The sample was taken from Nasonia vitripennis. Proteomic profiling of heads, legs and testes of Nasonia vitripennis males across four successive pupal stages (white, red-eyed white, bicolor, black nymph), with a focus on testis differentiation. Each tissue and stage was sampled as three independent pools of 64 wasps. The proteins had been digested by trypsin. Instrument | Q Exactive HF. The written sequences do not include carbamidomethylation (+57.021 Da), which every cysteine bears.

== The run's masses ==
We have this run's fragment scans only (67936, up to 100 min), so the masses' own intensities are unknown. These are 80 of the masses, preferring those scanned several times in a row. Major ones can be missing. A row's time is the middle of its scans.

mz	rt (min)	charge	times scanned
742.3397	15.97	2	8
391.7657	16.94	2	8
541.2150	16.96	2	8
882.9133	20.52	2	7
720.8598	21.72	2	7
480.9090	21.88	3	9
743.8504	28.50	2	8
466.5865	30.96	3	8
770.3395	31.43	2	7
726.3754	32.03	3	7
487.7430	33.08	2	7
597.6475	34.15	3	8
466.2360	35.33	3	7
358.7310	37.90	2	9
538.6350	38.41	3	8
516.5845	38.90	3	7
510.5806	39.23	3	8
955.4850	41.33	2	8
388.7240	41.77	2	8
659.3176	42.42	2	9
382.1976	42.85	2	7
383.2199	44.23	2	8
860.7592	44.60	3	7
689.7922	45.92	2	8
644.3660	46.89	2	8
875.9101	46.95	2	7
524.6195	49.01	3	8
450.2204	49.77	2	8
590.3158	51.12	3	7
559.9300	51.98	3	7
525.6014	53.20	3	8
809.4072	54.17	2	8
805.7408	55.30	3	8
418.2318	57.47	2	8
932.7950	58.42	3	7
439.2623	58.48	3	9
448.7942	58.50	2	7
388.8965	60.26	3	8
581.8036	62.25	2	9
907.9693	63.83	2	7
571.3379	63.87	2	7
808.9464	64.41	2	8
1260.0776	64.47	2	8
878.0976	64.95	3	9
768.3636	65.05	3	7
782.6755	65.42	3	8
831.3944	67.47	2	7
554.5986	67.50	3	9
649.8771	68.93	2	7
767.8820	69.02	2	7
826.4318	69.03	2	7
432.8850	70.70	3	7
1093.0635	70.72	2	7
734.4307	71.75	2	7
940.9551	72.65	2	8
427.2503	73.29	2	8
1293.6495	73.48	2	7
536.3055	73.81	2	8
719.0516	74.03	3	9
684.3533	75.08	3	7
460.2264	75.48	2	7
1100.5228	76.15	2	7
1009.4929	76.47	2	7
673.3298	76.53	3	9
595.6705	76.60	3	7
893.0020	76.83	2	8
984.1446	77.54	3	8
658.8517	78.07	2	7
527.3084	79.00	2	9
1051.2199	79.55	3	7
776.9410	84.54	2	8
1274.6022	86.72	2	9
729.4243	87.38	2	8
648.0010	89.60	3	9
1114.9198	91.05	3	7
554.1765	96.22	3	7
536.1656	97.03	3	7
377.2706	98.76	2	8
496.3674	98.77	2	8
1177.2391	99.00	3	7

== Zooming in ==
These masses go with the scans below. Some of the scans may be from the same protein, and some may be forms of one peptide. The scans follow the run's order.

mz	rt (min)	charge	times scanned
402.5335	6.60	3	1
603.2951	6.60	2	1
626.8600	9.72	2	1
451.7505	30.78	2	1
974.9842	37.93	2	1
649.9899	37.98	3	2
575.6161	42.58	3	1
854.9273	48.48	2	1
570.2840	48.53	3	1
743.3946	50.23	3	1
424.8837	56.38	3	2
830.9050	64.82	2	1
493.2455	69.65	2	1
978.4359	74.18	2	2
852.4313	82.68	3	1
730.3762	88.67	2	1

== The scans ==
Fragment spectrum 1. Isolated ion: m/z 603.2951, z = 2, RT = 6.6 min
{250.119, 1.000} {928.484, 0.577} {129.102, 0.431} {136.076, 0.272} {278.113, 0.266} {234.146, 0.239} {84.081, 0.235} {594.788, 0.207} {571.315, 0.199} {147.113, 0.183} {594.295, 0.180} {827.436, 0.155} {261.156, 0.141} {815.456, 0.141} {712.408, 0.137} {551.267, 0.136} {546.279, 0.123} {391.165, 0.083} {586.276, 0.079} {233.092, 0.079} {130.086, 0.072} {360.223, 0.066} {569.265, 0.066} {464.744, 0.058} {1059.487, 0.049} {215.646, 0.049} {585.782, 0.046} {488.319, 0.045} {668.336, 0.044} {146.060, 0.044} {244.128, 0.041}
Possible peptides:
* NYTDSHKVNK | probable, 90%
Ion assignments:
{250.119, 1.000}(a2) {928.484, 0.577}(y8) {129.102, 0.431}(y1-H2O) {136.076, 0.272}(immonium Y) {278.113, 0.266}(b2) {234.146, 0.239}(?) {84.081, 0.235}(immonium K-NH3) {594.788, 0.207}(p-NH3 2+) {571.315, 0.199}(?) {147.113, 0.183}(y1) {594.295, 0.180}(p-H2O 2+) {827.436, 0.155}(y7) {261.156, 0.141}(y2) {815.456, 0.141}(?) {712.408, 0.137}(y6) {551.267, 0.136}(?) {546.279, 0.123}(y9 2+) {391.165, 0.083}(?) {586.276, 0.079}(?) {233.092, 0.079}(?) {130.086, 0.072}(y1-NH3) {360.223, 0.066}(y3) {569.265, 0.066}(?) {464.744, 0.058}(y8 2+) {1059.487, 0.049}(b9) {215.646, 0.049}(?) {585.782, 0.046}(?) {488.319, 0.045}(y4) {668.336, 0.044}(?) {146.060, 0.044}(?) {244.128, 0.041}(y2-NH3)

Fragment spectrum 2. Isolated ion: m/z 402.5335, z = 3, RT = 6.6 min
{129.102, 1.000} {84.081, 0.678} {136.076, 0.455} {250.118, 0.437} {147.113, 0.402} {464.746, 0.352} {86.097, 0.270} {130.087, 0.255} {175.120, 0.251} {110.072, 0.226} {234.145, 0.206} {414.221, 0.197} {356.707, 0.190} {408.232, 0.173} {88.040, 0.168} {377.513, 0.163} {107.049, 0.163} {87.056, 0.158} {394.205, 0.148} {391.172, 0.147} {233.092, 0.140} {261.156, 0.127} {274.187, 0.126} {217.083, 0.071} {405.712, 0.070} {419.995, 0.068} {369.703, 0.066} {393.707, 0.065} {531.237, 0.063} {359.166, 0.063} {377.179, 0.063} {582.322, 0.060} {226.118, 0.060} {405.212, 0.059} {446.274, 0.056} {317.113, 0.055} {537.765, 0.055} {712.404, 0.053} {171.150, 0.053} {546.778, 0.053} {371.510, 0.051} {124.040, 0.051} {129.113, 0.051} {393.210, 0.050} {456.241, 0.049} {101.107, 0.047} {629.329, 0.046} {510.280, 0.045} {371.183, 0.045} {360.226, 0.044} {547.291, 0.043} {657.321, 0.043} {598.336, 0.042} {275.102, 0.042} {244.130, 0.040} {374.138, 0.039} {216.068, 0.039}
Same neutral mass as scan 1, in a different charge state and at about the same time. The peaks in common include scan 1's y1, y2, y3, y6 and y8 2+.
Possible peptides:
* NYTDSHKVNK | confident, 99%
Ion assignments:
{129.102, 1.000}(y1-H2O) {84.081, 0.678}(immonium K-NH3) {136.076, 0.455}(immonium Y) {250.118, 0.437}(a2) {147.113, 0.402}(y1) {464.746, 0.352}(y8 2+) {86.097, 0.270}(?) {130.087, 0.255}(y1-NH3) {175.120, 0.251}(?) {110.072, 0.226}(immonium H) {234.145, 0.206}(?) {414.221, 0.197}(y7 2+) {356.707, 0.190}(y6 2+) {408.232, 0.173}(?) {88.040, 0.168}(immonium D) {377.513, 0.163}(?) {107.049, 0.163}(?) {87.056, 0.158}(a1) {394.205, 0.148}(?) {391.172, 0.147}(?) {233.092, 0.140}(?) {261.156, 0.127}(y2) {274.187, 0.126}(?) {217.083, 0.071}(?) {405.712, 0.070}(y7-NH3 2+) {419.995, 0.068}(?) {369.703, 0.066}(?) {393.707, 0.065}(?) {531.237, 0.063}(?) {359.166, 0.063}(?) {377.179, 0.063}(?) {582.322, 0.060}(?) {226.118, 0.060}(?) {405.212, 0.059}(y7-H2O 2+) {446.274, 0.056}(?) {317.113, 0.055}(?) {537.765, 0.055}(y9-NH3 2+) {712.404, 0.053}(y6) {171.150, 0.053}(?) {546.778, 0.053}(?) {371.510, 0.051}(?) {124.040, 0.051}(?) {129.113, 0.051}(?) {393.210, 0.050}(?) {456.241, 0.049}(?) {101.107, 0.047}(immonium K) {629.329, 0.046}(?) {510.280, 0.045}(?) {371.183, 0.045}(?) {360.226, 0.044}(y3) {547.291, 0.043}(?) {657.321, 0.043}(?) {598.336, 0.042}(?) {275.102, 0.042}(?) {244.130, 0.040}(y2-NH3) {374.138, 0.039}(?) {216.068, 0.039}(?)

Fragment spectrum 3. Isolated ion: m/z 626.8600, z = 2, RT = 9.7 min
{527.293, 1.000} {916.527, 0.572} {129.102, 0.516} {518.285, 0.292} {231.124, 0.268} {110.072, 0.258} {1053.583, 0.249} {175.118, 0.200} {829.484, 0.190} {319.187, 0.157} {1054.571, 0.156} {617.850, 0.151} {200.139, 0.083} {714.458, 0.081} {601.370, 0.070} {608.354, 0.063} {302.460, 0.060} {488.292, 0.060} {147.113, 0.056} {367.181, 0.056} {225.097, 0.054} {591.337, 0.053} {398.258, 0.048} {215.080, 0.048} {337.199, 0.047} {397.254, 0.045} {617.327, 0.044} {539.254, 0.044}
Possible peptides:
* AKHSDLLANKR | confident, 99%
Ion assignments:
{527.293, 1.000}(y9 2+) {916.527, 0.572}(y8) {129.102, 0.516}(?) {518.285, 0.292}(y9-H2O 2+) {231.124, 0.268}(?) {110.072, 0.258}(immonium H) {1053.583, 0.249}(y9) {175.118, 0.200}(y1) {829.484, 0.190}(y7) {319.187, 0.157}(b3-H2O) {1054.571, 0.156}(?) {617.850, 0.151}(p-H2O 2+) {200.139, 0.083}(b2) {714.458, 0.081}(y6) {601.370, 0.070}(y5) {608.354, 0.063}(?) {302.460, 0.060}(?) {488.292, 0.060}(y4) {147.113, 0.056}(?) {367.181, 0.056}(?) {225.097, 0.054}(internal-HS) {591.337, 0.053}(y10 2+) {398.258, 0.048}(?) {215.080, 0.048}(?) {337.199, 0.047}(b3) {397.254, 0.045}(?) {617.327, 0.044}(?) {539.254, 0.044}(b5)

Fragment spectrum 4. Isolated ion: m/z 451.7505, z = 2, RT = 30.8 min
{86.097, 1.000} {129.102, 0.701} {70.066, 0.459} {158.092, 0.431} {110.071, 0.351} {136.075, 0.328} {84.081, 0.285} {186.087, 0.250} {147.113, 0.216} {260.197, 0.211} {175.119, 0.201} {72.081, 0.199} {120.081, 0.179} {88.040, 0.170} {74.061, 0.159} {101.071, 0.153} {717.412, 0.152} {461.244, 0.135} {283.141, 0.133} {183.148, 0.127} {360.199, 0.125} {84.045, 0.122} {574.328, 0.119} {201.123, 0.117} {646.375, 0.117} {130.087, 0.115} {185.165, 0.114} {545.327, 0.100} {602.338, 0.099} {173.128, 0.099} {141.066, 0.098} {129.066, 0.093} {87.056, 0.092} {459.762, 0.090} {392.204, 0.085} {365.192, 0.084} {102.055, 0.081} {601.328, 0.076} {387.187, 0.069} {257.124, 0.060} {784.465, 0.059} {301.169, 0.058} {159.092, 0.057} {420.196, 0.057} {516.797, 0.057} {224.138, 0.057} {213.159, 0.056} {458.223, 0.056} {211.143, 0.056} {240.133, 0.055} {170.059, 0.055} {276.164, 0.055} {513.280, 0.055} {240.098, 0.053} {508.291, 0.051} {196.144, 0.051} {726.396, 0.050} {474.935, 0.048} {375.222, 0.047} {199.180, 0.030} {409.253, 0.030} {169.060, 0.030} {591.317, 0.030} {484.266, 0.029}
Possible peptides:
* NAATGLDIK | confident, 99%
Ion assignments:
{86.097, 1.000}(immonium L/I) {129.102, 0.701}(y1-H2O) {70.066, 0.459}(?) {158.092, 0.431}(a2) {110.071, 0.351}(?) {136.075, 0.328}(?) {84.081, 0.285}(immonium K-NH3) {186.087, 0.250}(b2) {147.113, 0.216}(y1) {260.197, 0.211}(y2) {175.119, 0.201}(?) {72.081, 0.199}(?) {120.081, 0.179}(?) {88.040, 0.170}(immonium D) {74.061, 0.159}(immonium T) {101.071, 0.153}(?) {717.412, 0.152}(y7) {461.244, 0.135}(?) {283.141, 0.133}(?) {183.148, 0.127}(?) {360.199, 0.125}(?) {84.045, 0.122}(?) {574.328, 0.119}(?) {201.123, 0.117}(?) {646.375, 0.117}(y6) {130.087, 0.115}(y1-NH3) {185.165, 0.114}(?) {545.327, 0.100}(y5) {602.338, 0.099}(?) {173.128, 0.099}(?) {141.066, 0.098}(?) {129.066, 0.093}(?) {87.056, 0.092}(a1) {459.762, 0.090}(?) {392.204, 0.085}(?) {365.192, 0.084}(?) {102.055, 0.081}(?) {601.328, 0.076}(?) {387.187, 0.069}(internal-TGLD) {257.124, 0.060}(b3) {784.465, 0.059}(?) {301.169, 0.058}(?) {159.092, 0.057}(?) {420.196, 0.057}(?) {516.797, 0.057}(?) {224.138, 0.057}(?) {213.159, 0.056}(?) {458.223, 0.056}(?) {211.143, 0.056}(?) {240.133, 0.055}(?) {170.059, 0.055}(?) {276.164, 0.055}(?) {513.280, 0.055}(?) {240.098, 0.053}(b3-NH3) {508.291, 0.051}(?) {196.144, 0.051}(?) {726.396, 0.050}(?) {474.935, 0.048}(?) {375.222, 0.047}(y3) {199.180, 0.030}(?) {409.253, 0.030}(?) {169.060, 0.030}(b2-NH3) {591.317, 0.030}(?) {484.266, 0.029}(?)

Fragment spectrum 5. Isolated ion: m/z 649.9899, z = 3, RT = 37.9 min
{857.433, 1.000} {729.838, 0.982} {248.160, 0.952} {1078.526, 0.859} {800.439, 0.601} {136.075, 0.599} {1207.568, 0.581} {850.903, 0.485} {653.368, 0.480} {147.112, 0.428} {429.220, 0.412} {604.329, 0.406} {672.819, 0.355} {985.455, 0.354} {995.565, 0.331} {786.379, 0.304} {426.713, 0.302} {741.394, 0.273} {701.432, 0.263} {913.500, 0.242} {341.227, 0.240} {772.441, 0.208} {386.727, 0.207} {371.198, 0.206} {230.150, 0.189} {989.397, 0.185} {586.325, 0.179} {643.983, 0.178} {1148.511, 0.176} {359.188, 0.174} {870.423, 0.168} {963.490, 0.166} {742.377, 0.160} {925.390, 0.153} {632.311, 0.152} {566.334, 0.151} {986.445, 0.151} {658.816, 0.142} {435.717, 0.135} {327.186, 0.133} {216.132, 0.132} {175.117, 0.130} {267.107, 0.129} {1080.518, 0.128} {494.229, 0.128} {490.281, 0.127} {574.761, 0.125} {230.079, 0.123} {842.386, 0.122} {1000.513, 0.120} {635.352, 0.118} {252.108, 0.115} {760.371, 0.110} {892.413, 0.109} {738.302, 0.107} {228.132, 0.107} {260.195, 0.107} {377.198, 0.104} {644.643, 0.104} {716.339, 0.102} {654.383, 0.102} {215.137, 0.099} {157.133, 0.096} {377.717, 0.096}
Possible peptides:
* ALRPQSFYDEHNIETK | confident, 99%
Ion assignments:
{857.433, 1.000}(?) {729.838, 0.982}(b12 2+) {248.160, 0.952}(y2) {1078.526, 0.859}(b9) {800.439, 0.601}(b7) {136.075, 0.599}(immonium Y) {1207.568, 0.581}(b10) {850.903, 0.485}(b14 2+) {653.368, 0.480}(b6) {147.112, 0.428}(y1) {429.220, 0.412}(?) {604.329, 0.406}(y5) {672.819, 0.355}(b11 2+) {985.455, 0.354}(y8) {995.565, 0.331}(?) {786.379, 0.304}(b13 2+) {426.713, 0.302}(y7-H2O 2+) {741.394, 0.273}(y6) {701.432, 0.263}(?) {913.500, 0.242}(?) {341.227, 0.240}(b3) {772.441, 0.208}(a7) {386.727, 0.207}(?) {371.198, 0.206}(y6 2+) {230.150, 0.189}(y2-H2O) {989.397, 0.185}(?) {586.325, 0.179}(y5-H2O) {643.983, 0.178}(p-H2O 3+) {1148.511, 0.176}(y9) {359.188, 0.174}(y3-H2O) {870.423, 0.168}(y7) {963.490, 0.166}(b8) {742.377, 0.160}(?) {925.390, 0.153}(?) {632.311, 0.152}(?) {566.334, 0.151}(b5) {986.445, 0.151}(?) {658.816, 0.142}(?) {435.717, 0.135}(y7 2+) {327.186, 0.133}(b6 2+) {216.132, 0.132}(?) {175.117, 0.130}(?) {267.107, 0.129}(internal-EH) {1080.518, 0.128}(?) {494.229, 0.128}(?) {490.281, 0.127}(y4) {574.761, 0.125}(y9 2+) {230.079, 0.123}(?) {842.386, 0.122}(b14-NH3 2+) {1000.513, 0.120}(?) {635.352, 0.118}(b6-H2O) {252.108, 0.115}(internal-HN) {760.371, 0.110}(?) {892.413, 0.109}(b15-H2O 2+) {738.302, 0.107}(internal-PQSFYD) {228.132, 0.107}(internal-NI) {260.195, 0.107}(?) {377.198, 0.104}(y3) {644.643, 0.104}(?) {716.339, 0.102}(?) {654.383, 0.102}(?) {215.137, 0.099}(?) {157.133, 0.096}(a2) {377.717, 0.096}(?)

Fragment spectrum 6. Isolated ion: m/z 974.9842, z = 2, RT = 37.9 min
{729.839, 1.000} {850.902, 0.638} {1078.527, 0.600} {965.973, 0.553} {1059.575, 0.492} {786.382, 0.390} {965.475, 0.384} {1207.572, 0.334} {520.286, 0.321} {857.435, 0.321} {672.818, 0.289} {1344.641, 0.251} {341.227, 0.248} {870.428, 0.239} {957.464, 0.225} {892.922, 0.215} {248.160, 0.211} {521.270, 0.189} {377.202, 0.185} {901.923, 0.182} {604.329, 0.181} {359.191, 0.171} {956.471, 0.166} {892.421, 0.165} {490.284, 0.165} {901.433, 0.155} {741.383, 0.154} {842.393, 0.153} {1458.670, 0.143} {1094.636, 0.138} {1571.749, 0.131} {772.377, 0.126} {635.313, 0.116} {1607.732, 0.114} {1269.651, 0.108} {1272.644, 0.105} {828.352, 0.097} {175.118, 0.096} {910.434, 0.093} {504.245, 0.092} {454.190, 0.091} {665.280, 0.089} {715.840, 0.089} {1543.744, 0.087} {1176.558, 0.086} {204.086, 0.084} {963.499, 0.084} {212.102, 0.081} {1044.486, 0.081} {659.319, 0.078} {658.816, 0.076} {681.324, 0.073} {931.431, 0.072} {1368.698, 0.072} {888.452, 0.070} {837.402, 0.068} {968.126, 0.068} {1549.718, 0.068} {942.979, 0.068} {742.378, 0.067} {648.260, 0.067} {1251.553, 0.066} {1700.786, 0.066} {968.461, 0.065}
Possible peptides:
* ALRPQSFYDEHNIETK as its M+1 isotope | confident, 99%
Ion assignments:
{729.839, 1.000}(b12 2+) {850.902, 0.638}(b14 2+) {1078.527, 0.600}(b9) {965.973, 0.553}(p-NH3 2+) {1059.575, 0.492}(?) {786.382, 0.390}(b13 2+) {965.475, 0.384}(p-H2O 2+) {1207.572, 0.334}(b10) {520.286, 0.321}(?) {857.435, 0.321}(?) {672.818, 0.289}(b11 2+) {1344.641, 0.251}(b11) {341.227, 0.248}(b3) {870.428, 0.239}(y7) {957.464, 0.225}(?) {892.922, 0.215}(b15-NH3 2+) {248.160, 0.211}(y2) {521.270, 0.189}(?) {377.202, 0.185}(y3) {901.923, 0.182}(?) {604.329, 0.181}(y5) {359.191, 0.171}(y3-H2O) {956.471, 0.166}(?) {892.421, 0.165}(b15-H2O 2+) {490.284, 0.165}(y4) {901.433, 0.155}(b15 2+) {741.383, 0.154}(y6) {842.393, 0.153}(b14-NH3 2+) {1458.670, 0.143}(b12) {1094.636, 0.138}(?) {1571.749, 0.131}(b13) {772.377, 0.126}(?) {635.313, 0.116}(?) {1607.732, 0.114}(y13) {1269.651, 0.108}(?) {1272.644, 0.105}(?) {828.352, 0.097}(?) {175.118, 0.096}(?) {910.434, 0.093}(?) {504.245, 0.092}(?) {454.190, 0.091}(?) {665.280, 0.089}(?) {715.840, 0.089}(?) {1543.744, 0.087}(?) {1176.558, 0.086}(?) {204.086, 0.084}(?) {963.499, 0.084}(b8) {212.102, 0.081}(?) {1044.486, 0.081}(?) {659.319, 0.078}(?) {658.816, 0.076}(?) {681.324, 0.073}(?) {931.431, 0.072}(?) {1368.698, 0.072}(?) {888.452, 0.070}(?) {837.402, 0.068}(?) {968.126, 0.068}(?) {1549.718, 0.068}(?) {942.979, 0.068}(?) {742.378, 0.067}(?) {648.260, 0.067}(?) {1251.553, 0.066}(?) {1700.786, 0.066}(b14) {968.461, 0.065}(?)

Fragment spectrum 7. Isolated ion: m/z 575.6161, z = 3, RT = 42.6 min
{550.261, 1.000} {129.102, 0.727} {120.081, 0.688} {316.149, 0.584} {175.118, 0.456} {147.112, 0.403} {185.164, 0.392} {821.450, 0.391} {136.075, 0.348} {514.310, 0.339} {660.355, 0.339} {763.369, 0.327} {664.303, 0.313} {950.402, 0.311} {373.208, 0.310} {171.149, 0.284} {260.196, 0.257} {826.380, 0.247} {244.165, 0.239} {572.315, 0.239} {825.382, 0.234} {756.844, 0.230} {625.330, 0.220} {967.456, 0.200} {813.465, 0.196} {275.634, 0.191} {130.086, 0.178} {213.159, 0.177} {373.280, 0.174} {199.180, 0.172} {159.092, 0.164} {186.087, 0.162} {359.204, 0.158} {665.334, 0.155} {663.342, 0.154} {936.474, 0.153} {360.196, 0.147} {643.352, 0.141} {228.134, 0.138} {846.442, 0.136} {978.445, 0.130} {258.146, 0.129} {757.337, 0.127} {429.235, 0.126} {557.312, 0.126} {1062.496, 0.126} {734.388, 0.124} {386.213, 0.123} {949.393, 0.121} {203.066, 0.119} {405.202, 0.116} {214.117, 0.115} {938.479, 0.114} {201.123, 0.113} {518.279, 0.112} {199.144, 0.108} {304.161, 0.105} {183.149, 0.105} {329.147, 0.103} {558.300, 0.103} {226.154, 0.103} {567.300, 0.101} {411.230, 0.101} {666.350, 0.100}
Possible peptides:
* IVM(+15.99)VCKEDALPYDR | confident, 99%
Ion assignments:
{550.261, 1.000}(y4) {129.102, 0.727}(?) {120.081, 0.688}(?) {316.149, 0.584}(?) {175.118, 0.456}(y1) {147.112, 0.403}(?) {185.164, 0.392}(a2) {821.450, 0.391}(?) {136.075, 0.348}(immonium Y) {514.310, 0.339}(?) {660.355, 0.339}(?) {763.369, 0.327}(?) {664.303, 0.313}(?) {950.402, 0.311}(?) {373.208, 0.310}(?) {171.149, 0.284}(?) {260.196, 0.257}(?) {826.380, 0.247}(?) {244.165, 0.239}(?) {572.315, 0.239}(?) {825.382, 0.234}(?) {756.844, 0.230}(y12 2+) {625.330, 0.220}(?) {967.456, 0.200}(?) {813.465, 0.196}(?) {275.634, 0.191}(y4 2+) {130.086, 0.178}(?) {213.159, 0.177}(b2) {373.280, 0.174}(?) {199.180, 0.172}(?) {159.092, 0.164}(?) {186.087, 0.162}(?) {359.204, 0.158}(?) {665.334, 0.155}(?) {663.342, 0.154}(y5) {936.474, 0.153}(?) {360.196, 0.147}(b3) {643.352, 0.141}(?) {228.134, 0.138}(?) {846.442, 0.136}(?) {978.445, 0.130}(y8) {258.146, 0.129}(?) {757.337, 0.127}(?) {429.235, 0.126}(?) {557.312, 0.126}(?) {1062.496, 0.126}(b9) {734.388, 0.124}(y6) {386.213, 0.123}(?) {949.393, 0.121}(?) {203.066, 0.119}(?) {405.202, 0.116}(?) {214.117, 0.115}(?) {938.479, 0.114}(?) {201.123, 0.113}(?) {518.279, 0.112}(?) {199.144, 0.108}(?) {304.161, 0.105}(?) {183.149, 0.105}(?) {329.147, 0.103}(?) {558.300, 0.103}(?) {226.154, 0.103}(?) {567.300, 0.101}(?) {411.230, 0.101}(?) {666.350, 0.100}(?)
Further peaks fit a co-eluting peptide: RTQYDVFGLEPNRK, 3+, precursor 574.97. Ions: 147.11: y1, 386.21: b3, 514.31: y4, 643.35: y5, 664.30: b5, 763.37: b6, 967.46: b8

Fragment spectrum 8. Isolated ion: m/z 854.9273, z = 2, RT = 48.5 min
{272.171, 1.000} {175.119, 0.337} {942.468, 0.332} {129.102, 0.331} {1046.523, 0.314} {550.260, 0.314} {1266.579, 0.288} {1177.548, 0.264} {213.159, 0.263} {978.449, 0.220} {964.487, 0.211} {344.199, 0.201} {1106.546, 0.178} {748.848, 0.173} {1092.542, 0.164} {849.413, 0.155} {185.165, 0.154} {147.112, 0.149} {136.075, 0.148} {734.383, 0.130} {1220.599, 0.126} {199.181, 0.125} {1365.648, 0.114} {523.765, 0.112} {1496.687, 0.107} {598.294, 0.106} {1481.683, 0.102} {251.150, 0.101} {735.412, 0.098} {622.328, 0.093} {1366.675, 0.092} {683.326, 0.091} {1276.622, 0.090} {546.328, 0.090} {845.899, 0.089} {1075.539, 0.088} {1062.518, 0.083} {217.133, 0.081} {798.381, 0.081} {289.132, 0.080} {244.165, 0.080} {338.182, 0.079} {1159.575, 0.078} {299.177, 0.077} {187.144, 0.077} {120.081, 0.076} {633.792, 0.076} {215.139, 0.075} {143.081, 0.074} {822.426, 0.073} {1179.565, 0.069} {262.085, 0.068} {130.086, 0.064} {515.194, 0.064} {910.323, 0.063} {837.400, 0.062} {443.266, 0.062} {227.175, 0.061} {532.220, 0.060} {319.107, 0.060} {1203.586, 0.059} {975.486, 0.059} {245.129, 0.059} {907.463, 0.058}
Against scan 7, the neutral mass is about 15.99 Da lighter. Shared peaks include scan 7's b2, y1, y4, y6 and y8. Shifted by that mass, divided by the ion's charge: that scan's y12 2+ to 748.85.
Possible peptides:
* IVMVCKEDALPYDR | confident, 99%
Ion assignments:
{272.171, 1.000}(?) {175.119, 0.337}(y1) {942.468, 0.332}(?) {129.102, 0.331}(?) {1046.523, 0.314}(?) {550.260, 0.314}(y4) {1266.579, 0.288}(y10) {1177.548, 0.264}(?) {213.159, 0.263}(b2) {978.449, 0.220}(y8) {964.487, 0.211}(?) {344.199, 0.201}(b3) {1106.546, 0.178}(y9) {748.848, 0.173}(y12 2+) {1092.542, 0.164}(?) {849.413, 0.155}(y7) {185.165, 0.154}(a2) {147.112, 0.149}(?) {136.075, 0.148}(immonium Y) {734.383, 0.130}(y6) {1220.599, 0.126}(?) {199.181, 0.125}(?) {1365.648, 0.114}(y11) {523.765, 0.112}(?) {1496.687, 0.107}(y12) {598.294, 0.106}(?) {1481.683, 0.102}(?) {251.150, 0.101}(?) {735.412, 0.098}(?) {622.328, 0.093}(?) {1366.675, 0.092}(?) {683.326, 0.091}(y11 2+) {1276.622, 0.090}(?) {546.328, 0.090}(?) {845.899, 0.089}(?) {1075.539, 0.088}(?) {1062.518, 0.083}(?) {217.133, 0.081}(?) {798.381, 0.081}(y13 2+) {289.132, 0.080}(?) {244.165, 0.080}(?) {338.182, 0.079}(?) {1159.575, 0.078}(b10) {299.177, 0.077}(?) {187.144, 0.077}(?) {120.081, 0.076}(?) {633.792, 0.076}(y10 2+) {215.139, 0.075}(?) {143.081, 0.074}(?) {822.426, 0.073}(?) {1179.565, 0.069}(?) {262.085, 0.068}(?) {130.086, 0.064}(?) {515.194, 0.064}(?) {910.323, 0.063}(?) {837.400, 0.062}(?) {443.266, 0.062}(b4) {227.175, 0.061}(?) {532.220, 0.060}(?) {319.107, 0.060}(?) {1203.586, 0.059}(?) {975.486, 0.059}(?) {245.129, 0.059}(?) {907.463, 0.058}(?)
Further peaks fit a co-eluting peptide: CGTNVDCENLANTLK, 2+, precursor 854.88. Ions: 147.11: y1, 319.11: b3, 532.22: b5, 546.33: y5, 1062.52: y9, 1177.55: y10, 1276.62: y11

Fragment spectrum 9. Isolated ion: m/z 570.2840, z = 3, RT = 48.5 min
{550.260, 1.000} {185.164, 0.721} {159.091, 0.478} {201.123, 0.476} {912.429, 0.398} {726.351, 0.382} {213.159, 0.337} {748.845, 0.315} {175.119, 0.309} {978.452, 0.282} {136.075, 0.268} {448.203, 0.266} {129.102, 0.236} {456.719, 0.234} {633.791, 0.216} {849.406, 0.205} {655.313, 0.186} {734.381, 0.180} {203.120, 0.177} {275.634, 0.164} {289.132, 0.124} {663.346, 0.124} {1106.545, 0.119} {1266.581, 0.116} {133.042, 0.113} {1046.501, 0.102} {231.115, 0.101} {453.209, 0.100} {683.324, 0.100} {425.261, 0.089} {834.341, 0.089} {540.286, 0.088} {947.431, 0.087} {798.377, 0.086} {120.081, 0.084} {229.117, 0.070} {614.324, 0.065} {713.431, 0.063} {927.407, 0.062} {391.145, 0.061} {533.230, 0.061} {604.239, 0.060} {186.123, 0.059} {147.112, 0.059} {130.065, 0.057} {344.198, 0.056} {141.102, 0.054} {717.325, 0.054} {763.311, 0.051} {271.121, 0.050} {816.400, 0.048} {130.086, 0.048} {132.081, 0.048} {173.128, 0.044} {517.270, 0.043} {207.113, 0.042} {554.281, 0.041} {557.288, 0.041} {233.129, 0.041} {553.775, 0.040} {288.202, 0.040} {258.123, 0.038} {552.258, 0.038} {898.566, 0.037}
Same neutral mass as scan 8, at another charge and at about the same time. Shared peaks include scan 8's y7, y8, y9, y10, y10 2+, y11 2+, y12 2+ and y13 2+.
Possible peptides:
* IVMVCKEDALPYDR | confident, 99%
Ion assignments:
{550.260, 1.000}(y4) {185.164, 0.721}(a2) {159.091, 0.478}(?) {201.123, 0.476}(?) {912.429, 0.398}(?) {726.351, 0.382}(?) {213.159, 0.337}(b2) {748.845, 0.315}(y12 2+) {175.119, 0.309}(y1) {978.452, 0.282}(y8) {136.075, 0.268}(immonium Y) {448.203, 0.266}(?) {129.102, 0.236}(?) {456.719, 0.234}(?) {633.791, 0.216}(y10 2+) {849.406, 0.205}(y7) {655.313, 0.186}(?) {734.381, 0.180}(y6) {203.120, 0.177}(internal-VM-CO) {275.634, 0.164}(y4 2+) {289.132, 0.124}(internal-CK) {663.346, 0.124}(y5) {1106.545, 0.119}(y9) {1266.581, 0.116}(y10) {133.042, 0.113}(immonium C(cam)) {1046.501, 0.102}(b9) {231.115, 0.101}(internal-VM) {453.209, 0.100}(y3) {683.324, 0.100}(y11 2+) {425.261, 0.089}(b4-H2O) {834.341, 0.089}(?) {540.286, 0.088}(?) {947.431, 0.087}(?) {798.377, 0.086}(y13 2+) {120.081, 0.084}(?) {229.117, 0.070}(?) {614.324, 0.065}(?) {713.431, 0.063}(?) {927.407, 0.062}(?) {391.145, 0.061}(internal-MVC) {533.230, 0.061}(y4-NH3) {604.239, 0.060}(?) {186.123, 0.059}(?) {147.112, 0.059}(?) {130.065, 0.057}(?) {344.198, 0.056}(b3) {141.102, 0.054}(?) {717.325, 0.054}(?) {763.311, 0.051}(?) {271.121, 0.050}(?) {816.400, 0.048}(?) {130.086, 0.048}(?) {132.081, 0.048}(?) {173.128, 0.044}(?) {517.270, 0.043}(?) {207.113, 0.042}(?) {554.281, 0.041}(y9 2+ isotope) {557.288, 0.041}(?) {233.129, 0.041}(?) {553.775, 0.040}(y9 2+) {288.202, 0.040}(?) {258.123, 0.038}(?) {552.258, 0.038}(?) {898.566, 0.037}(?)

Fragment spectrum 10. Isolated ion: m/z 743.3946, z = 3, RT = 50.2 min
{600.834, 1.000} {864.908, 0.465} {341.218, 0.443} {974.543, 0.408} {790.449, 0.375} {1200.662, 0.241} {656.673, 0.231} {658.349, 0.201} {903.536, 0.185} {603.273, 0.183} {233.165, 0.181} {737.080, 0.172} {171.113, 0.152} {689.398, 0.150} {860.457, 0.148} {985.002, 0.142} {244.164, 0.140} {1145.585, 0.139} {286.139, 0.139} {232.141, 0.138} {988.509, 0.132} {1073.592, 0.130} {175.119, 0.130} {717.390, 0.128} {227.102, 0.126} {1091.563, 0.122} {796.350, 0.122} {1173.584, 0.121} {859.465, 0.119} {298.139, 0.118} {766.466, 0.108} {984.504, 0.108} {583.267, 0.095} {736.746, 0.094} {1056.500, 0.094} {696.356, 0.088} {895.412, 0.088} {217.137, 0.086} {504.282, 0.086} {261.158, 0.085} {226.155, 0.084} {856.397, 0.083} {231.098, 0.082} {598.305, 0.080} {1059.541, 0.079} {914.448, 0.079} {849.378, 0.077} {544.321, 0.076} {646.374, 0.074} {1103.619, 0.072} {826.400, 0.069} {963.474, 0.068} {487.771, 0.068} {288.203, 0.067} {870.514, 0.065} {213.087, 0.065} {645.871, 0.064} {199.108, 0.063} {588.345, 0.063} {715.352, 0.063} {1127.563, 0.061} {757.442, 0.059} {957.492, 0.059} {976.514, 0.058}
Possible peptides:
* FLPKEDNPDVVGTVELKDGR | probable, 90%
Ion assignments:
{600.834, 1.000}(?) {864.908, 0.465}(?) {341.218, 0.443}(?) {974.543, 0.408}(?) {790.449, 0.375}(?) {1200.662, 0.241}(?) {656.673, 0.231}(y18 3+) {658.349, 0.201}(?) {903.536, 0.185}(?) {603.273, 0.183}(?) {233.165, 0.181}(a2) {737.080, 0.172}(?) {171.113, 0.152}(?) {689.398, 0.150}(?) {860.457, 0.148}(?) {985.002, 0.142}(y18 2+ isotope) {244.164, 0.140}(?) {1145.585, 0.139}(?) {286.139, 0.139}(?) {232.141, 0.138}(y2) {988.509, 0.132}(?) {1073.592, 0.130}(y10) {175.119, 0.130}(y1) {717.390, 0.128}(y6) {227.102, 0.126}(?) {1091.563, 0.122}(?) {796.350, 0.122}(?) {1173.584, 0.121}(?) {859.465, 0.119}(?) {298.139, 0.118}(?) {766.466, 0.108}(?) {984.504, 0.108}(y18 2+) {583.267, 0.095}(?) {736.746, 0.094}(?) {1056.500, 0.094}(b9) {696.356, 0.088}(?) {895.412, 0.088}(?) {217.137, 0.086}(?) {504.282, 0.086}(?) {261.158, 0.085}(b2) {226.155, 0.084}(?) {856.397, 0.083}(?) {231.098, 0.082}(?) {598.305, 0.080}(?) {1059.541, 0.079}(?) {914.448, 0.079}(?) {849.378, 0.077}(?) {544.321, 0.076}(?) {646.374, 0.074}(?) {1103.619, 0.072}(?) {826.400, 0.069}(b7-H2O) {963.474, 0.068}(?) {487.771, 0.068}(y9 2+) {288.203, 0.067}(?) {870.514, 0.065}(?) {213.087, 0.065}(?) {645.871, 0.064}(?) {199.108, 0.063}(?) {588.345, 0.063}(y5) {715.352, 0.063}(?) {1127.563, 0.061}(?) {757.442, 0.059}(?) {957.492, 0.059}(y9-NH3) {976.514, 0.058}(?)
Further peaks fit a co-eluting peptide: ALQNAESEVAALNR, 2+, precursor 743.39. Ions: 544.32: y5, 859.47: y8, 988.51: y9, 1059.54: y10, 1173.58: y11

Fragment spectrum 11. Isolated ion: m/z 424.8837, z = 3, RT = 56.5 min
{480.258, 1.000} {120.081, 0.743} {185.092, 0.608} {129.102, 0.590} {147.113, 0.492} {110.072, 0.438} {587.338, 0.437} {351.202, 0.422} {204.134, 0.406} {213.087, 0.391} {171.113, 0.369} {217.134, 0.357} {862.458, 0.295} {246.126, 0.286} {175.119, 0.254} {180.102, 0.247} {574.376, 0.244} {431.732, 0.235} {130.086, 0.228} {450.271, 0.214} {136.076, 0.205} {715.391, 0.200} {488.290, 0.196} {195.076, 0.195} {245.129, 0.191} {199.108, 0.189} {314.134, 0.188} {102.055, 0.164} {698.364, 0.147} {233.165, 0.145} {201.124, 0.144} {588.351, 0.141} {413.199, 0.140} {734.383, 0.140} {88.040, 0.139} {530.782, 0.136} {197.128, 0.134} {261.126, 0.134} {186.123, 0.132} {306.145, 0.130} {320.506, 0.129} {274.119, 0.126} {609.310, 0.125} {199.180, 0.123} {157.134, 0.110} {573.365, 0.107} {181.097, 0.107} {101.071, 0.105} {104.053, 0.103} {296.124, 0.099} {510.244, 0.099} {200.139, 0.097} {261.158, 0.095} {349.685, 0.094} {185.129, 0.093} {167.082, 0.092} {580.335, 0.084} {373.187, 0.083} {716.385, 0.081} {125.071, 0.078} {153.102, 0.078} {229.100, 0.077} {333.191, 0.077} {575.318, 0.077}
Possible peptides:
* DPTPFQHVFGK | confident, 99%
Ion assignments:
{480.258, 1.000}(y8 2+) {120.081, 0.743}(immonium F) {185.092, 0.608}(a2) {129.102, 0.590}(y1-H2O) {147.113, 0.492}(y1) {110.072, 0.438}(immonium H) {587.338, 0.437}(?) {351.202, 0.422}(y3) {204.134, 0.406}(y2) {213.087, 0.391}(b2) {171.113, 0.369}(internal-PT-CO) {217.134, 0.357}(internal-PF-CO) {862.458, 0.295}(y7) {246.126, 0.286}(?) {175.119, 0.254}(?) {180.102, 0.247}(?) {574.376, 0.244}(?) {431.732, 0.235}(y7 2+) {130.086, 0.228}(y1-NH3) {450.271, 0.214}(y4) {136.076, 0.205}(?) {715.391, 0.200}(y6) {488.290, 0.196}(?) {195.076, 0.195}(b2-H2O) {245.129, 0.191}(internal-PF) {199.108, 0.189}(internal-PT) {314.134, 0.188}(b3) {102.055, 0.164}(?) {698.364, 0.147}(y6-NH3) {233.165, 0.145}(?) {201.124, 0.144}(?) {588.351, 0.141}(?) {413.199, 0.140}(?) {734.383, 0.140}(?) {88.040, 0.139}(a1) {530.782, 0.136}(y9 2+) {197.128, 0.134}(?) {261.126, 0.134}(?) {186.123, 0.132}(y2-H2O) {306.145, 0.130}(?) {320.506, 0.129}(y8 3+) {274.119, 0.126}(?) {609.310, 0.125}(internal-PFQHV) {199.180, 0.123}(?) {157.134, 0.110}(?) {573.365, 0.107}(?) {181.097, 0.107}(internal-PT-H2O) {101.071, 0.105}(immonium Q) {104.053, 0.103}(?) {296.124, 0.099}(b3-H2O) {510.244, 0.099}(internal-PFQH) {200.139, 0.097}(?) {261.158, 0.095}(?) {349.685, 0.094}(y6-NH3 2+) {185.129, 0.093}(?) {167.082, 0.092}(?) {580.335, 0.084}(?) {373.187, 0.083}(internal-PFQ) {716.385, 0.081}(?) {125.071, 0.078}(?) {153.102, 0.078}(?) {229.100, 0.077}(?) {333.191, 0.077}(y3-H2O) {575.318, 0.077}(?)

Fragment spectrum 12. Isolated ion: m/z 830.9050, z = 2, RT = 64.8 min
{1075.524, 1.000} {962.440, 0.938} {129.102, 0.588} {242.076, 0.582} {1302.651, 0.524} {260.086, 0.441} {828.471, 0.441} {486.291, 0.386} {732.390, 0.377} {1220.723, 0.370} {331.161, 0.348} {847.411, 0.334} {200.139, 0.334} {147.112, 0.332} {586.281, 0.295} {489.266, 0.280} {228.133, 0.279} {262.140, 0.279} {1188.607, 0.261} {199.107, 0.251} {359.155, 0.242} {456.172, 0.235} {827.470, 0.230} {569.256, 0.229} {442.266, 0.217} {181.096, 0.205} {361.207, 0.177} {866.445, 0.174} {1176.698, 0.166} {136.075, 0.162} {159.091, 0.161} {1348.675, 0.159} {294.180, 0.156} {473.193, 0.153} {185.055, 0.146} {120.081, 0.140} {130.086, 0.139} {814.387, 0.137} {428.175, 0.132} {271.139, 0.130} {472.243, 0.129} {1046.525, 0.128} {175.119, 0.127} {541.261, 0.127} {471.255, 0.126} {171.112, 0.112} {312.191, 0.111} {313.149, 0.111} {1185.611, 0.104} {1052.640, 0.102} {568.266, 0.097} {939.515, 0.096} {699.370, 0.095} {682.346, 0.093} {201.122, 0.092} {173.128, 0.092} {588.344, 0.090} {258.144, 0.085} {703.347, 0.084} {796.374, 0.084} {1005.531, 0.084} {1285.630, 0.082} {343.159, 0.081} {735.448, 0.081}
Possible peptides:
* DSGVNLLDDGSVQVDK | confident, 99%
Ion assignments:
{1075.524, 1.000}(y10) {962.440, 0.938}(y9) {129.102, 0.588}(y1-H2O) {242.076, 0.582}(b3-H2O) {1302.651, 0.524}(y12) {260.086, 0.441}(b3) {828.471, 0.441}(?) {486.291, 0.386}(?) {732.390, 0.377}(y7) {1220.723, 0.370}(?) {331.161, 0.348}(a4) {847.411, 0.334}(y8) {200.139, 0.334}(?) {147.112, 0.332}(y1) {586.281, 0.295}(b6) {489.266, 0.280}(y4) {228.133, 0.279}(internal-NL) {262.140, 0.279}(y2) {1188.607, 0.261}(y11) {199.107, 0.251}(?) {359.155, 0.242}(b4) {456.172, 0.235}(b5-NH3) {827.470, 0.230}(?) {569.256, 0.229}(b6-NH3) {442.266, 0.217}(?) {181.096, 0.205}(?) {361.207, 0.177}(y3) {866.445, 0.174}(?) {1176.698, 0.166}(?) {136.075, 0.162}(?) {159.091, 0.161}(?) {1348.675, 0.159}(?) {294.180, 0.156}(?) {473.193, 0.153}(b5) {185.055, 0.146}(b2-H2O) {120.081, 0.140}(?) {130.086, 0.139}(y1-NH3) {814.387, 0.137}(b8) {428.175, 0.132}(?) {271.139, 0.130}(internal-GVN) {472.243, 0.129}(y4-NH3) {1046.525, 0.128}(?) {175.119, 0.127}(?) {541.261, 0.127}(?) {471.255, 0.126}(y4-H2O) {171.112, 0.112}(?) {312.191, 0.111}(?) {313.149, 0.111}(?) {1185.611, 0.104}(?) {1052.640, 0.102}(?) {568.266, 0.097}(b6-H2O) {939.515, 0.096}(?) {699.370, 0.095}(b7) {682.346, 0.093}(b7-NH3) {201.122, 0.092}(?) {173.128, 0.092}(?) {588.344, 0.090}(?) {258.144, 0.085}(?) {703.347, 0.084}(?) {796.374, 0.084}(b8-H2O) {1005.531, 0.084}(?) {1285.630, 0.082}(y12-NH3) {343.159, 0.081}(internal-QVD) {735.448, 0.081}(?)
Further peaks fit a co-eluting peptide: KAELPAPALSVVPLEK, 2+, precursor 831.50. Ions: 200.14: b2, 442.27: b4, 486.29: y4, 1176.70: b12, 1220.72: y12

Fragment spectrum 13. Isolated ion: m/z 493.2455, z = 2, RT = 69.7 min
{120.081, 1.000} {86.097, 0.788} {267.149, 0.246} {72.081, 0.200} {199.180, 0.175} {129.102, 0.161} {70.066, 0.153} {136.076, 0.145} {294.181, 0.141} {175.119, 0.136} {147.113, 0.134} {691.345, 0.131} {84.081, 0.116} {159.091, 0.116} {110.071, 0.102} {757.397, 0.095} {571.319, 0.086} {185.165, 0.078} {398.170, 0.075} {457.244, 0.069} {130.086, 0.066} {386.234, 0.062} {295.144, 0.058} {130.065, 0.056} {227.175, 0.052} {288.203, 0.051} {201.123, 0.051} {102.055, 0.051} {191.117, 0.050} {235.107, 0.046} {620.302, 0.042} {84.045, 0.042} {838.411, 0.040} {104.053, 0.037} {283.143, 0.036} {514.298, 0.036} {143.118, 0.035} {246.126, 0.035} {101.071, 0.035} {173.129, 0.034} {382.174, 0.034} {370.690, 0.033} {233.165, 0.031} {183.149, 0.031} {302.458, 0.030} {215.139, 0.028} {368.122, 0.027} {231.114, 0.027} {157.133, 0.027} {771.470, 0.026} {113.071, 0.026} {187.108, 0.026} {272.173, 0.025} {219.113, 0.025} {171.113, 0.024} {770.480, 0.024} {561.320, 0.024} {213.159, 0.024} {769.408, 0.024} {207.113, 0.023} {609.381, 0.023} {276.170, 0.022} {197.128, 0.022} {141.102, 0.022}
Possible peptides:
* FFAYYFK | confident, 99%
Ion assignments:
{120.081, 1.000}(immonium F) {86.097, 0.788}(?) {267.149, 0.246}(a2) {72.081, 0.200}(?) {199.180, 0.175}(?) {129.102, 0.161}(y1-H2O) {70.066, 0.153}(?) {136.076, 0.145}(immonium Y) {294.181, 0.141}(y2) {175.119, 0.136}(?) {147.113, 0.134}(y1) {691.345, 0.131}(y5) {84.081, 0.116}(immonium K-NH3) {159.091, 0.116}(?) {110.071, 0.102}(?) {757.397, 0.095}(?) {571.319, 0.086}(?) {185.165, 0.078}(?) {398.170, 0.075}(internal-AYY) {457.244, 0.069}(y3) {130.086, 0.066}(y1-NH3) {386.234, 0.062}(?) {295.144, 0.058}(b2) {130.065, 0.056}(?) {227.175, 0.052}(?) {288.203, 0.051}(?) {201.123, 0.051}(?) {102.055, 0.051}(?) {191.117, 0.050}(?) {235.107, 0.046}(?) {620.302, 0.042}(y4) {84.045, 0.042}(?) {838.411, 0.040}(y6) {104.053, 0.037}(?) {283.143, 0.036}(?) {514.298, 0.036}(?) {143.118, 0.035}(?) {246.126, 0.035}(?) {101.071, 0.035}(?) {173.129, 0.034}(?) {382.174, 0.034}(internal-FAY) {370.690, 0.033}(?) {233.165, 0.031}(?) {183.149, 0.031}(?) {302.458, 0.030}(?) {215.139, 0.028}(?) {368.122, 0.027}(?) {231.114, 0.027}(?) {157.133, 0.027}(?) {771.470, 0.026}(?) {113.071, 0.026}(?) {187.108, 0.026}(?) {272.173, 0.025}(?) {219.113, 0.025}(?) {171.113, 0.024}(?) {770.480, 0.024}(?) {561.320, 0.024}(?) {213.159, 0.024}(?) {769.408, 0.024}(?) {207.113, 0.023}(?) {609.381, 0.023}(?) {276.170, 0.022}(y2-H2O) {197.128, 0.022}(?) {141.102, 0.022}(?)

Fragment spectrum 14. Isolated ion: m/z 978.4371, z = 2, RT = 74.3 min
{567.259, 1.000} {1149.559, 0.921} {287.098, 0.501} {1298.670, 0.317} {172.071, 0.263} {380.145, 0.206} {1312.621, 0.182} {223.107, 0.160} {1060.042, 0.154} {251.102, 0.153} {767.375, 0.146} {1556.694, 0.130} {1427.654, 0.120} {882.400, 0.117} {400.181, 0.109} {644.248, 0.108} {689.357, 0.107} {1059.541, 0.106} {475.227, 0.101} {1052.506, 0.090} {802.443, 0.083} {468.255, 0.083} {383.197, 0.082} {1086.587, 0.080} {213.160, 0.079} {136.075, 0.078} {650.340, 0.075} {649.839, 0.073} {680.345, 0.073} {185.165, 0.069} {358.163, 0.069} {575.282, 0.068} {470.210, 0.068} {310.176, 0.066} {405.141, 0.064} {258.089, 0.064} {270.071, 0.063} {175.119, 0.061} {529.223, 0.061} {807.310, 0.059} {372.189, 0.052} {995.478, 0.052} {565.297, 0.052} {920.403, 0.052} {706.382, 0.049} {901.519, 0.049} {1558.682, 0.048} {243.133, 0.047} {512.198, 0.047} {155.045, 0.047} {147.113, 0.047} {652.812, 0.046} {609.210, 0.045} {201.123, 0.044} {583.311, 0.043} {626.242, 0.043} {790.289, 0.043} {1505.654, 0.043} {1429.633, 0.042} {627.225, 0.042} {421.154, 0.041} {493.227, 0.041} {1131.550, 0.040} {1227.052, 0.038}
Possible peptides:
* NGDIEDYPGLDSLPCYK | confident, 99%
Ion assignments:
{567.259, 1.000}(y4) {1149.559, 0.921}(y10) {287.098, 0.501}(b3) {1298.670, 0.317}(?) {172.071, 0.263}(b2) {380.145, 0.206}(?) {1312.621, 0.182}(y11) {223.107, 0.160}(?) {1060.042, 0.154}(?) {251.102, 0.153}(?) {767.375, 0.146}(y6) {1556.694, 0.130}(y13) {1427.654, 0.120}(y12) {882.400, 0.117}(y7) {400.181, 0.109}(b4) {644.248, 0.108}(b6) {689.357, 0.107}(?) {1059.541, 0.106}(?) {475.227, 0.101}(?) {1052.506, 0.090}(y9) {802.443, 0.083}(?) {468.255, 0.083}(?) {383.197, 0.082}(?) {1086.587, 0.080}(?) {213.160, 0.079}(?) {136.075, 0.078}(immonium Y) {650.340, 0.075}(?) {649.839, 0.073}(?) {680.345, 0.073}(y5) {185.165, 0.069}(?) {358.163, 0.069}(internal-DIE) {575.282, 0.068}(y10 2+) {470.210, 0.068}(y3) {310.176, 0.066}(y2) {405.141, 0.064}(?) {258.089, 0.064}(internal-PC) {270.071, 0.063}(b3-NH3) {175.119, 0.061}(?) {529.223, 0.061}(b5) {807.310, 0.059}(b7) {372.189, 0.052}(a4) {995.478, 0.052}(y8) {565.297, 0.052}(?) {920.403, 0.052}(?) {706.382, 0.049}(?) {901.519, 0.049}(?) {1558.682, 0.048}(?) {243.133, 0.047}(internal-IE) {512.198, 0.047}(b5-NH3) {155.045, 0.047}(b2-NH3) {147.113, 0.047}(y1) {652.812, 0.046}(?) {609.210, 0.045}(?) {201.123, 0.044}(internal-SL) {583.311, 0.043}(internal-PGLDSL) {626.242, 0.043}(b6-H2O) {790.289, 0.043}(b7-NH3) {1505.654, 0.043}(?) {1429.633, 0.042}(?) {627.225, 0.042}(b6-NH3) {421.154, 0.041}(internal-PCY) {493.227, 0.041}(?) {1131.550, 0.040}(y10-H2O) {1227.052, 0.038}(?)

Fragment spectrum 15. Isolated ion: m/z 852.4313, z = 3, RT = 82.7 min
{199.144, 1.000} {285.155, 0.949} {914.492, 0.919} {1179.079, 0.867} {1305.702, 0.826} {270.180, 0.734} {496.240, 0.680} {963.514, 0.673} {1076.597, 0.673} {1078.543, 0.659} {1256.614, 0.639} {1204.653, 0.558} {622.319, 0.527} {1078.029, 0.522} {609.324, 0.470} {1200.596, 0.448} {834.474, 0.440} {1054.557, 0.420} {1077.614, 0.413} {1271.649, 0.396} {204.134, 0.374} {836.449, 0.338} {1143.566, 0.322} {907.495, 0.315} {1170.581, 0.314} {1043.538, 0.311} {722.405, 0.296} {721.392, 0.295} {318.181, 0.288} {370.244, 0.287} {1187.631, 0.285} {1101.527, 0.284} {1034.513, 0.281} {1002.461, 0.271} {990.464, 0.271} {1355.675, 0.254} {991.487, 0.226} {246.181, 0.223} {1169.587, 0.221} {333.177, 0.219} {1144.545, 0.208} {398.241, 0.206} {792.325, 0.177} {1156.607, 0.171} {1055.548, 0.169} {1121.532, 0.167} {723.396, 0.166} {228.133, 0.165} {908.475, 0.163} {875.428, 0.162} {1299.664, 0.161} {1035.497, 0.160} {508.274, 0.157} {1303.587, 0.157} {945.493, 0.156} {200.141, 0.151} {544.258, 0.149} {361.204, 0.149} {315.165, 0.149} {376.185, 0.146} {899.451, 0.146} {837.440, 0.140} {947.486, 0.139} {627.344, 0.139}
Possible peptides:
* VVAMSSSGRDPIVSDFANLLYEGK | confident, 99%
Ion assignments:
{199.144, 1.000}(b2) {285.155, 0.949}(?) {914.492, 0.919}(?) {1179.079, 0.867}(y22 2+) {1305.702, 0.826}(?) {270.180, 0.734}(b3) {496.240, 0.680}(y4) {963.514, 0.673}(?) {1076.597, 0.673}(?) {1078.543, 0.659}(?) {1256.614, 0.639}(y11) {1204.653, 0.558}(?) {622.319, 0.527}(?) {1078.029, 0.522}(y20 2+) {609.324, 0.470}(y5) {1200.596, 0.448}(b12) {834.474, 0.440}(?) {1054.557, 0.420}(y9) {1077.614, 0.413}(?) {1271.649, 0.396}(?) {204.134, 0.374}(y2) {836.449, 0.338}(y7) {1143.566, 0.322}(y21 2+) {907.495, 0.315}(y8) {1170.581, 0.314}(y22-NH3 2+) {1043.538, 0.311}(?) {722.405, 0.296}(y6) {721.392, 0.295}(?) {318.181, 0.288}(?) {370.244, 0.287}(?) {1187.631, 0.285}(?) {1101.527, 0.284}(?) {1034.513, 0.281}(y19 2+) {1002.461, 0.271}(?) {990.464, 0.271}(b10) {1355.675, 0.254}(y12) {991.487, 0.226}(?) {246.181, 0.223}(?) {1169.587, 0.221}(y10) {333.177, 0.219}(y3) {1144.545, 0.208}(?) {398.241, 0.206}(?) {792.325, 0.177}(?) {1156.607, 0.171}(?) {1055.548, 0.169}(?) {1121.532, 0.167}(?) {723.396, 0.166}(?) {228.133, 0.165}(internal-NL) {908.475, 0.163}(?) {875.428, 0.162}(b9) {1299.664, 0.161}(b13) {1035.497, 0.160}(?) {508.274, 0.157}(?) {1303.587, 0.157}(?) {945.493, 0.156}(?) {200.141, 0.151}(internal-NL-CO) {544.258, 0.149}(b11 2+) {361.204, 0.149}(?) {315.165, 0.149}(y3-H2O) {376.185, 0.146}(?) {899.451, 0.146}(?) {837.440, 0.140}(?) {947.486, 0.139}(y17 2+) {627.344, 0.139}(?)
Further peaks fit a co-eluting peptide: AVFIDLEPTVVDEVR, 2+, precursor 851.46. Ions: 318.18: b3, 914.49: y8, 1043.54: y9, 1271.65: y11

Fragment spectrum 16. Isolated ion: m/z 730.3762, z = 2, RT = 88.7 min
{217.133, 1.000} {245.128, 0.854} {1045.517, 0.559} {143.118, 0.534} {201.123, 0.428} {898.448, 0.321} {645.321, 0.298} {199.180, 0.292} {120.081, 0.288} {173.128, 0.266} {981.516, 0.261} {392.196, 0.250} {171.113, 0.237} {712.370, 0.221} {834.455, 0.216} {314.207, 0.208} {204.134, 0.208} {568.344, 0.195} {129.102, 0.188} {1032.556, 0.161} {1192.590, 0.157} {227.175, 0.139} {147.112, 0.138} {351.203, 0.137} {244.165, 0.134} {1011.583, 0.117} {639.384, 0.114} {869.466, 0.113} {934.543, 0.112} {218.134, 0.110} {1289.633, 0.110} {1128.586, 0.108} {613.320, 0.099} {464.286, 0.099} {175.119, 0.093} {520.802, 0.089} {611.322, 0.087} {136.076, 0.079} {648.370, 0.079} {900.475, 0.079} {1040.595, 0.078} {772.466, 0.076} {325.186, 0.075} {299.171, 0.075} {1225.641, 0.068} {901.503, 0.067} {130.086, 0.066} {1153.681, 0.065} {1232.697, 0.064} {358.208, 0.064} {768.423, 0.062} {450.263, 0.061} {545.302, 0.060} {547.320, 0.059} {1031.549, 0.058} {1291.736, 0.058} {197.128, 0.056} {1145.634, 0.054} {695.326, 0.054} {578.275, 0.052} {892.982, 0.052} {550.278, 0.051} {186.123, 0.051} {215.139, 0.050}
Possible peptides:
* AVPFFWTM(+15.99)LFGK | confident, 99%
Ion assignments:
{217.133, 1.000}(?) {245.128, 0.854}(?) {1045.517, 0.559}(y8) {143.118, 0.534}(a2) {201.123, 0.428}(?) {898.448, 0.321}(y7) {645.321, 0.298}(y10 2+) {199.180, 0.292}(?) {120.081, 0.288}(immonium F) {173.128, 0.266}(?) {981.516, 0.261}(y8-CH4SO) {392.196, 0.250}(internal-PFF) {171.113, 0.237}(b2) {712.370, 0.221}(y6) {834.455, 0.216}(y7-CH4SO) {314.207, 0.208}(?) {204.134, 0.208}(y2) {568.344, 0.195}(?) {129.102, 0.188}(y1-H2O) {1032.556, 0.161}(?) {1192.590, 0.157}(y9) {227.175, 0.139}(?) {147.112, 0.138}(y1) {351.203, 0.137}(y3) {244.165, 0.134}(?) {1011.583, 0.117}(?) {639.384, 0.114}(?) {869.466, 0.113}(?) {934.543, 0.112}(?) {218.134, 0.110}(?) {1289.633, 0.110}(y10) {1128.586, 0.108}(y9-CH4SO) {613.320, 0.099}(y10-CH4SO 2+) {464.286, 0.099}(y4) {175.119, 0.093}(?) {520.802, 0.089}(?) {611.322, 0.087}(y5) {136.076, 0.079}(?) {648.370, 0.079}(y6-CH4SO) {900.475, 0.079}(?) {1040.595, 0.078}(?) {772.466, 0.076}(?) {325.186, 0.075}(?) {299.171, 0.075}(?) {1225.641, 0.068}(y10-CH4SO) {901.503, 0.067}(?) {130.086, 0.066}(y1-NH3) {1153.681, 0.065}(?) {1232.697, 0.064}(?) {358.208, 0.064}(?) {768.423, 0.062}(?) {450.263, 0.061}(?) {545.302, 0.060}(?) {547.320, 0.059}(y5-CH4SO) {1031.549, 0.058}(?) {1291.736, 0.058}(?) {197.128, 0.056}(?) {1145.634, 0.054}(?) {695.326, 0.054}(?) {578.275, 0.052}(internal-PFFW) {892.982, 0.052}(?) {550.278, 0.051}(?) {186.123, 0.051}(y2-H2O) {215.139, 0.050}(?)

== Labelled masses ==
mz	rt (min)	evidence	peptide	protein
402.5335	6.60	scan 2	NYTDSHKVNK	Rieske domain-containing protein (A0A7M7H9V1)
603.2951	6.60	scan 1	NYTDSHKVNK	Rieske domain-containing protein (A0A7M7H9V1)
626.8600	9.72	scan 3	AKHSDLLANKR	Rieske domain-containing protein (A0A7M7H9V1)
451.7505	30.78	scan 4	NAATGLDIK	Rieske domain-containing protein (A0A7M7H9V1)
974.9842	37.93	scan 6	ALRPQSFYDEHNIETK as its M+1 isotope	Rieske domain-containing protein (A0A7M7H9V1)
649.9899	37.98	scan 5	ALRPQSFYDEHNIETK	Rieske domain-containing protein (A0A7M7H9V1)
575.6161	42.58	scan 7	IVM(+15.99)VCKEDALPYDR	Rieske domain-containing protein (A0A7M7H9V1)
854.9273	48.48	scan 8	IVMVCKEDALPYDR	Rieske domain-containing protein (A0A7M7H9V1)
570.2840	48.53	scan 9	IVMVCKEDALPYDR	Rieske domain-containing protein (A0A7M7H9V1)
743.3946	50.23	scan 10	FLPKEDNPDVVGTVELKDGR	Rieske domain-containing protein (A0A7M7H9V1)
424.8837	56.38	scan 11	DPTPFQHVFGK	Rieske domain-containing protein (A0A7M7H9V1)
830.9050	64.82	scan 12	DSGVNLLDDGSVQVDK	Rieske domain-containing protein (A0A7M7H9V1)
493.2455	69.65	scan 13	FFAYYFK	Rieske domain-containing protein (A0A7M7H9V1)
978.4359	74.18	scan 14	NGDIEDYPGLDSLPCYK	Rieske domain-containing protein (A0A7M7H9V1)
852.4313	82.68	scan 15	VVAMSSSGRDPIVSDFANLLYEGK	Rieske domain-containing protein (A0A7M7H9V1)
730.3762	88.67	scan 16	AVPFFWTM(+15.99)LFGK	Rieske domain-containing protein (A0A7M7H9V1)

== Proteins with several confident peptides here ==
- Scans 1, 2, 3, 4, 5, 6, 7, 8, 9, 10, 11, 12, 13, 14, 15 and 16: 12 peptides of Rieske domain-containing protein (A0A7M7H9V1). These scans cover residues 80-96, 108-118, 158-171, 186-201, 204-212, 255-264, 301-311, 337-356, 378-393, 448-459, 483-489 and 493-516 of its 587 residues.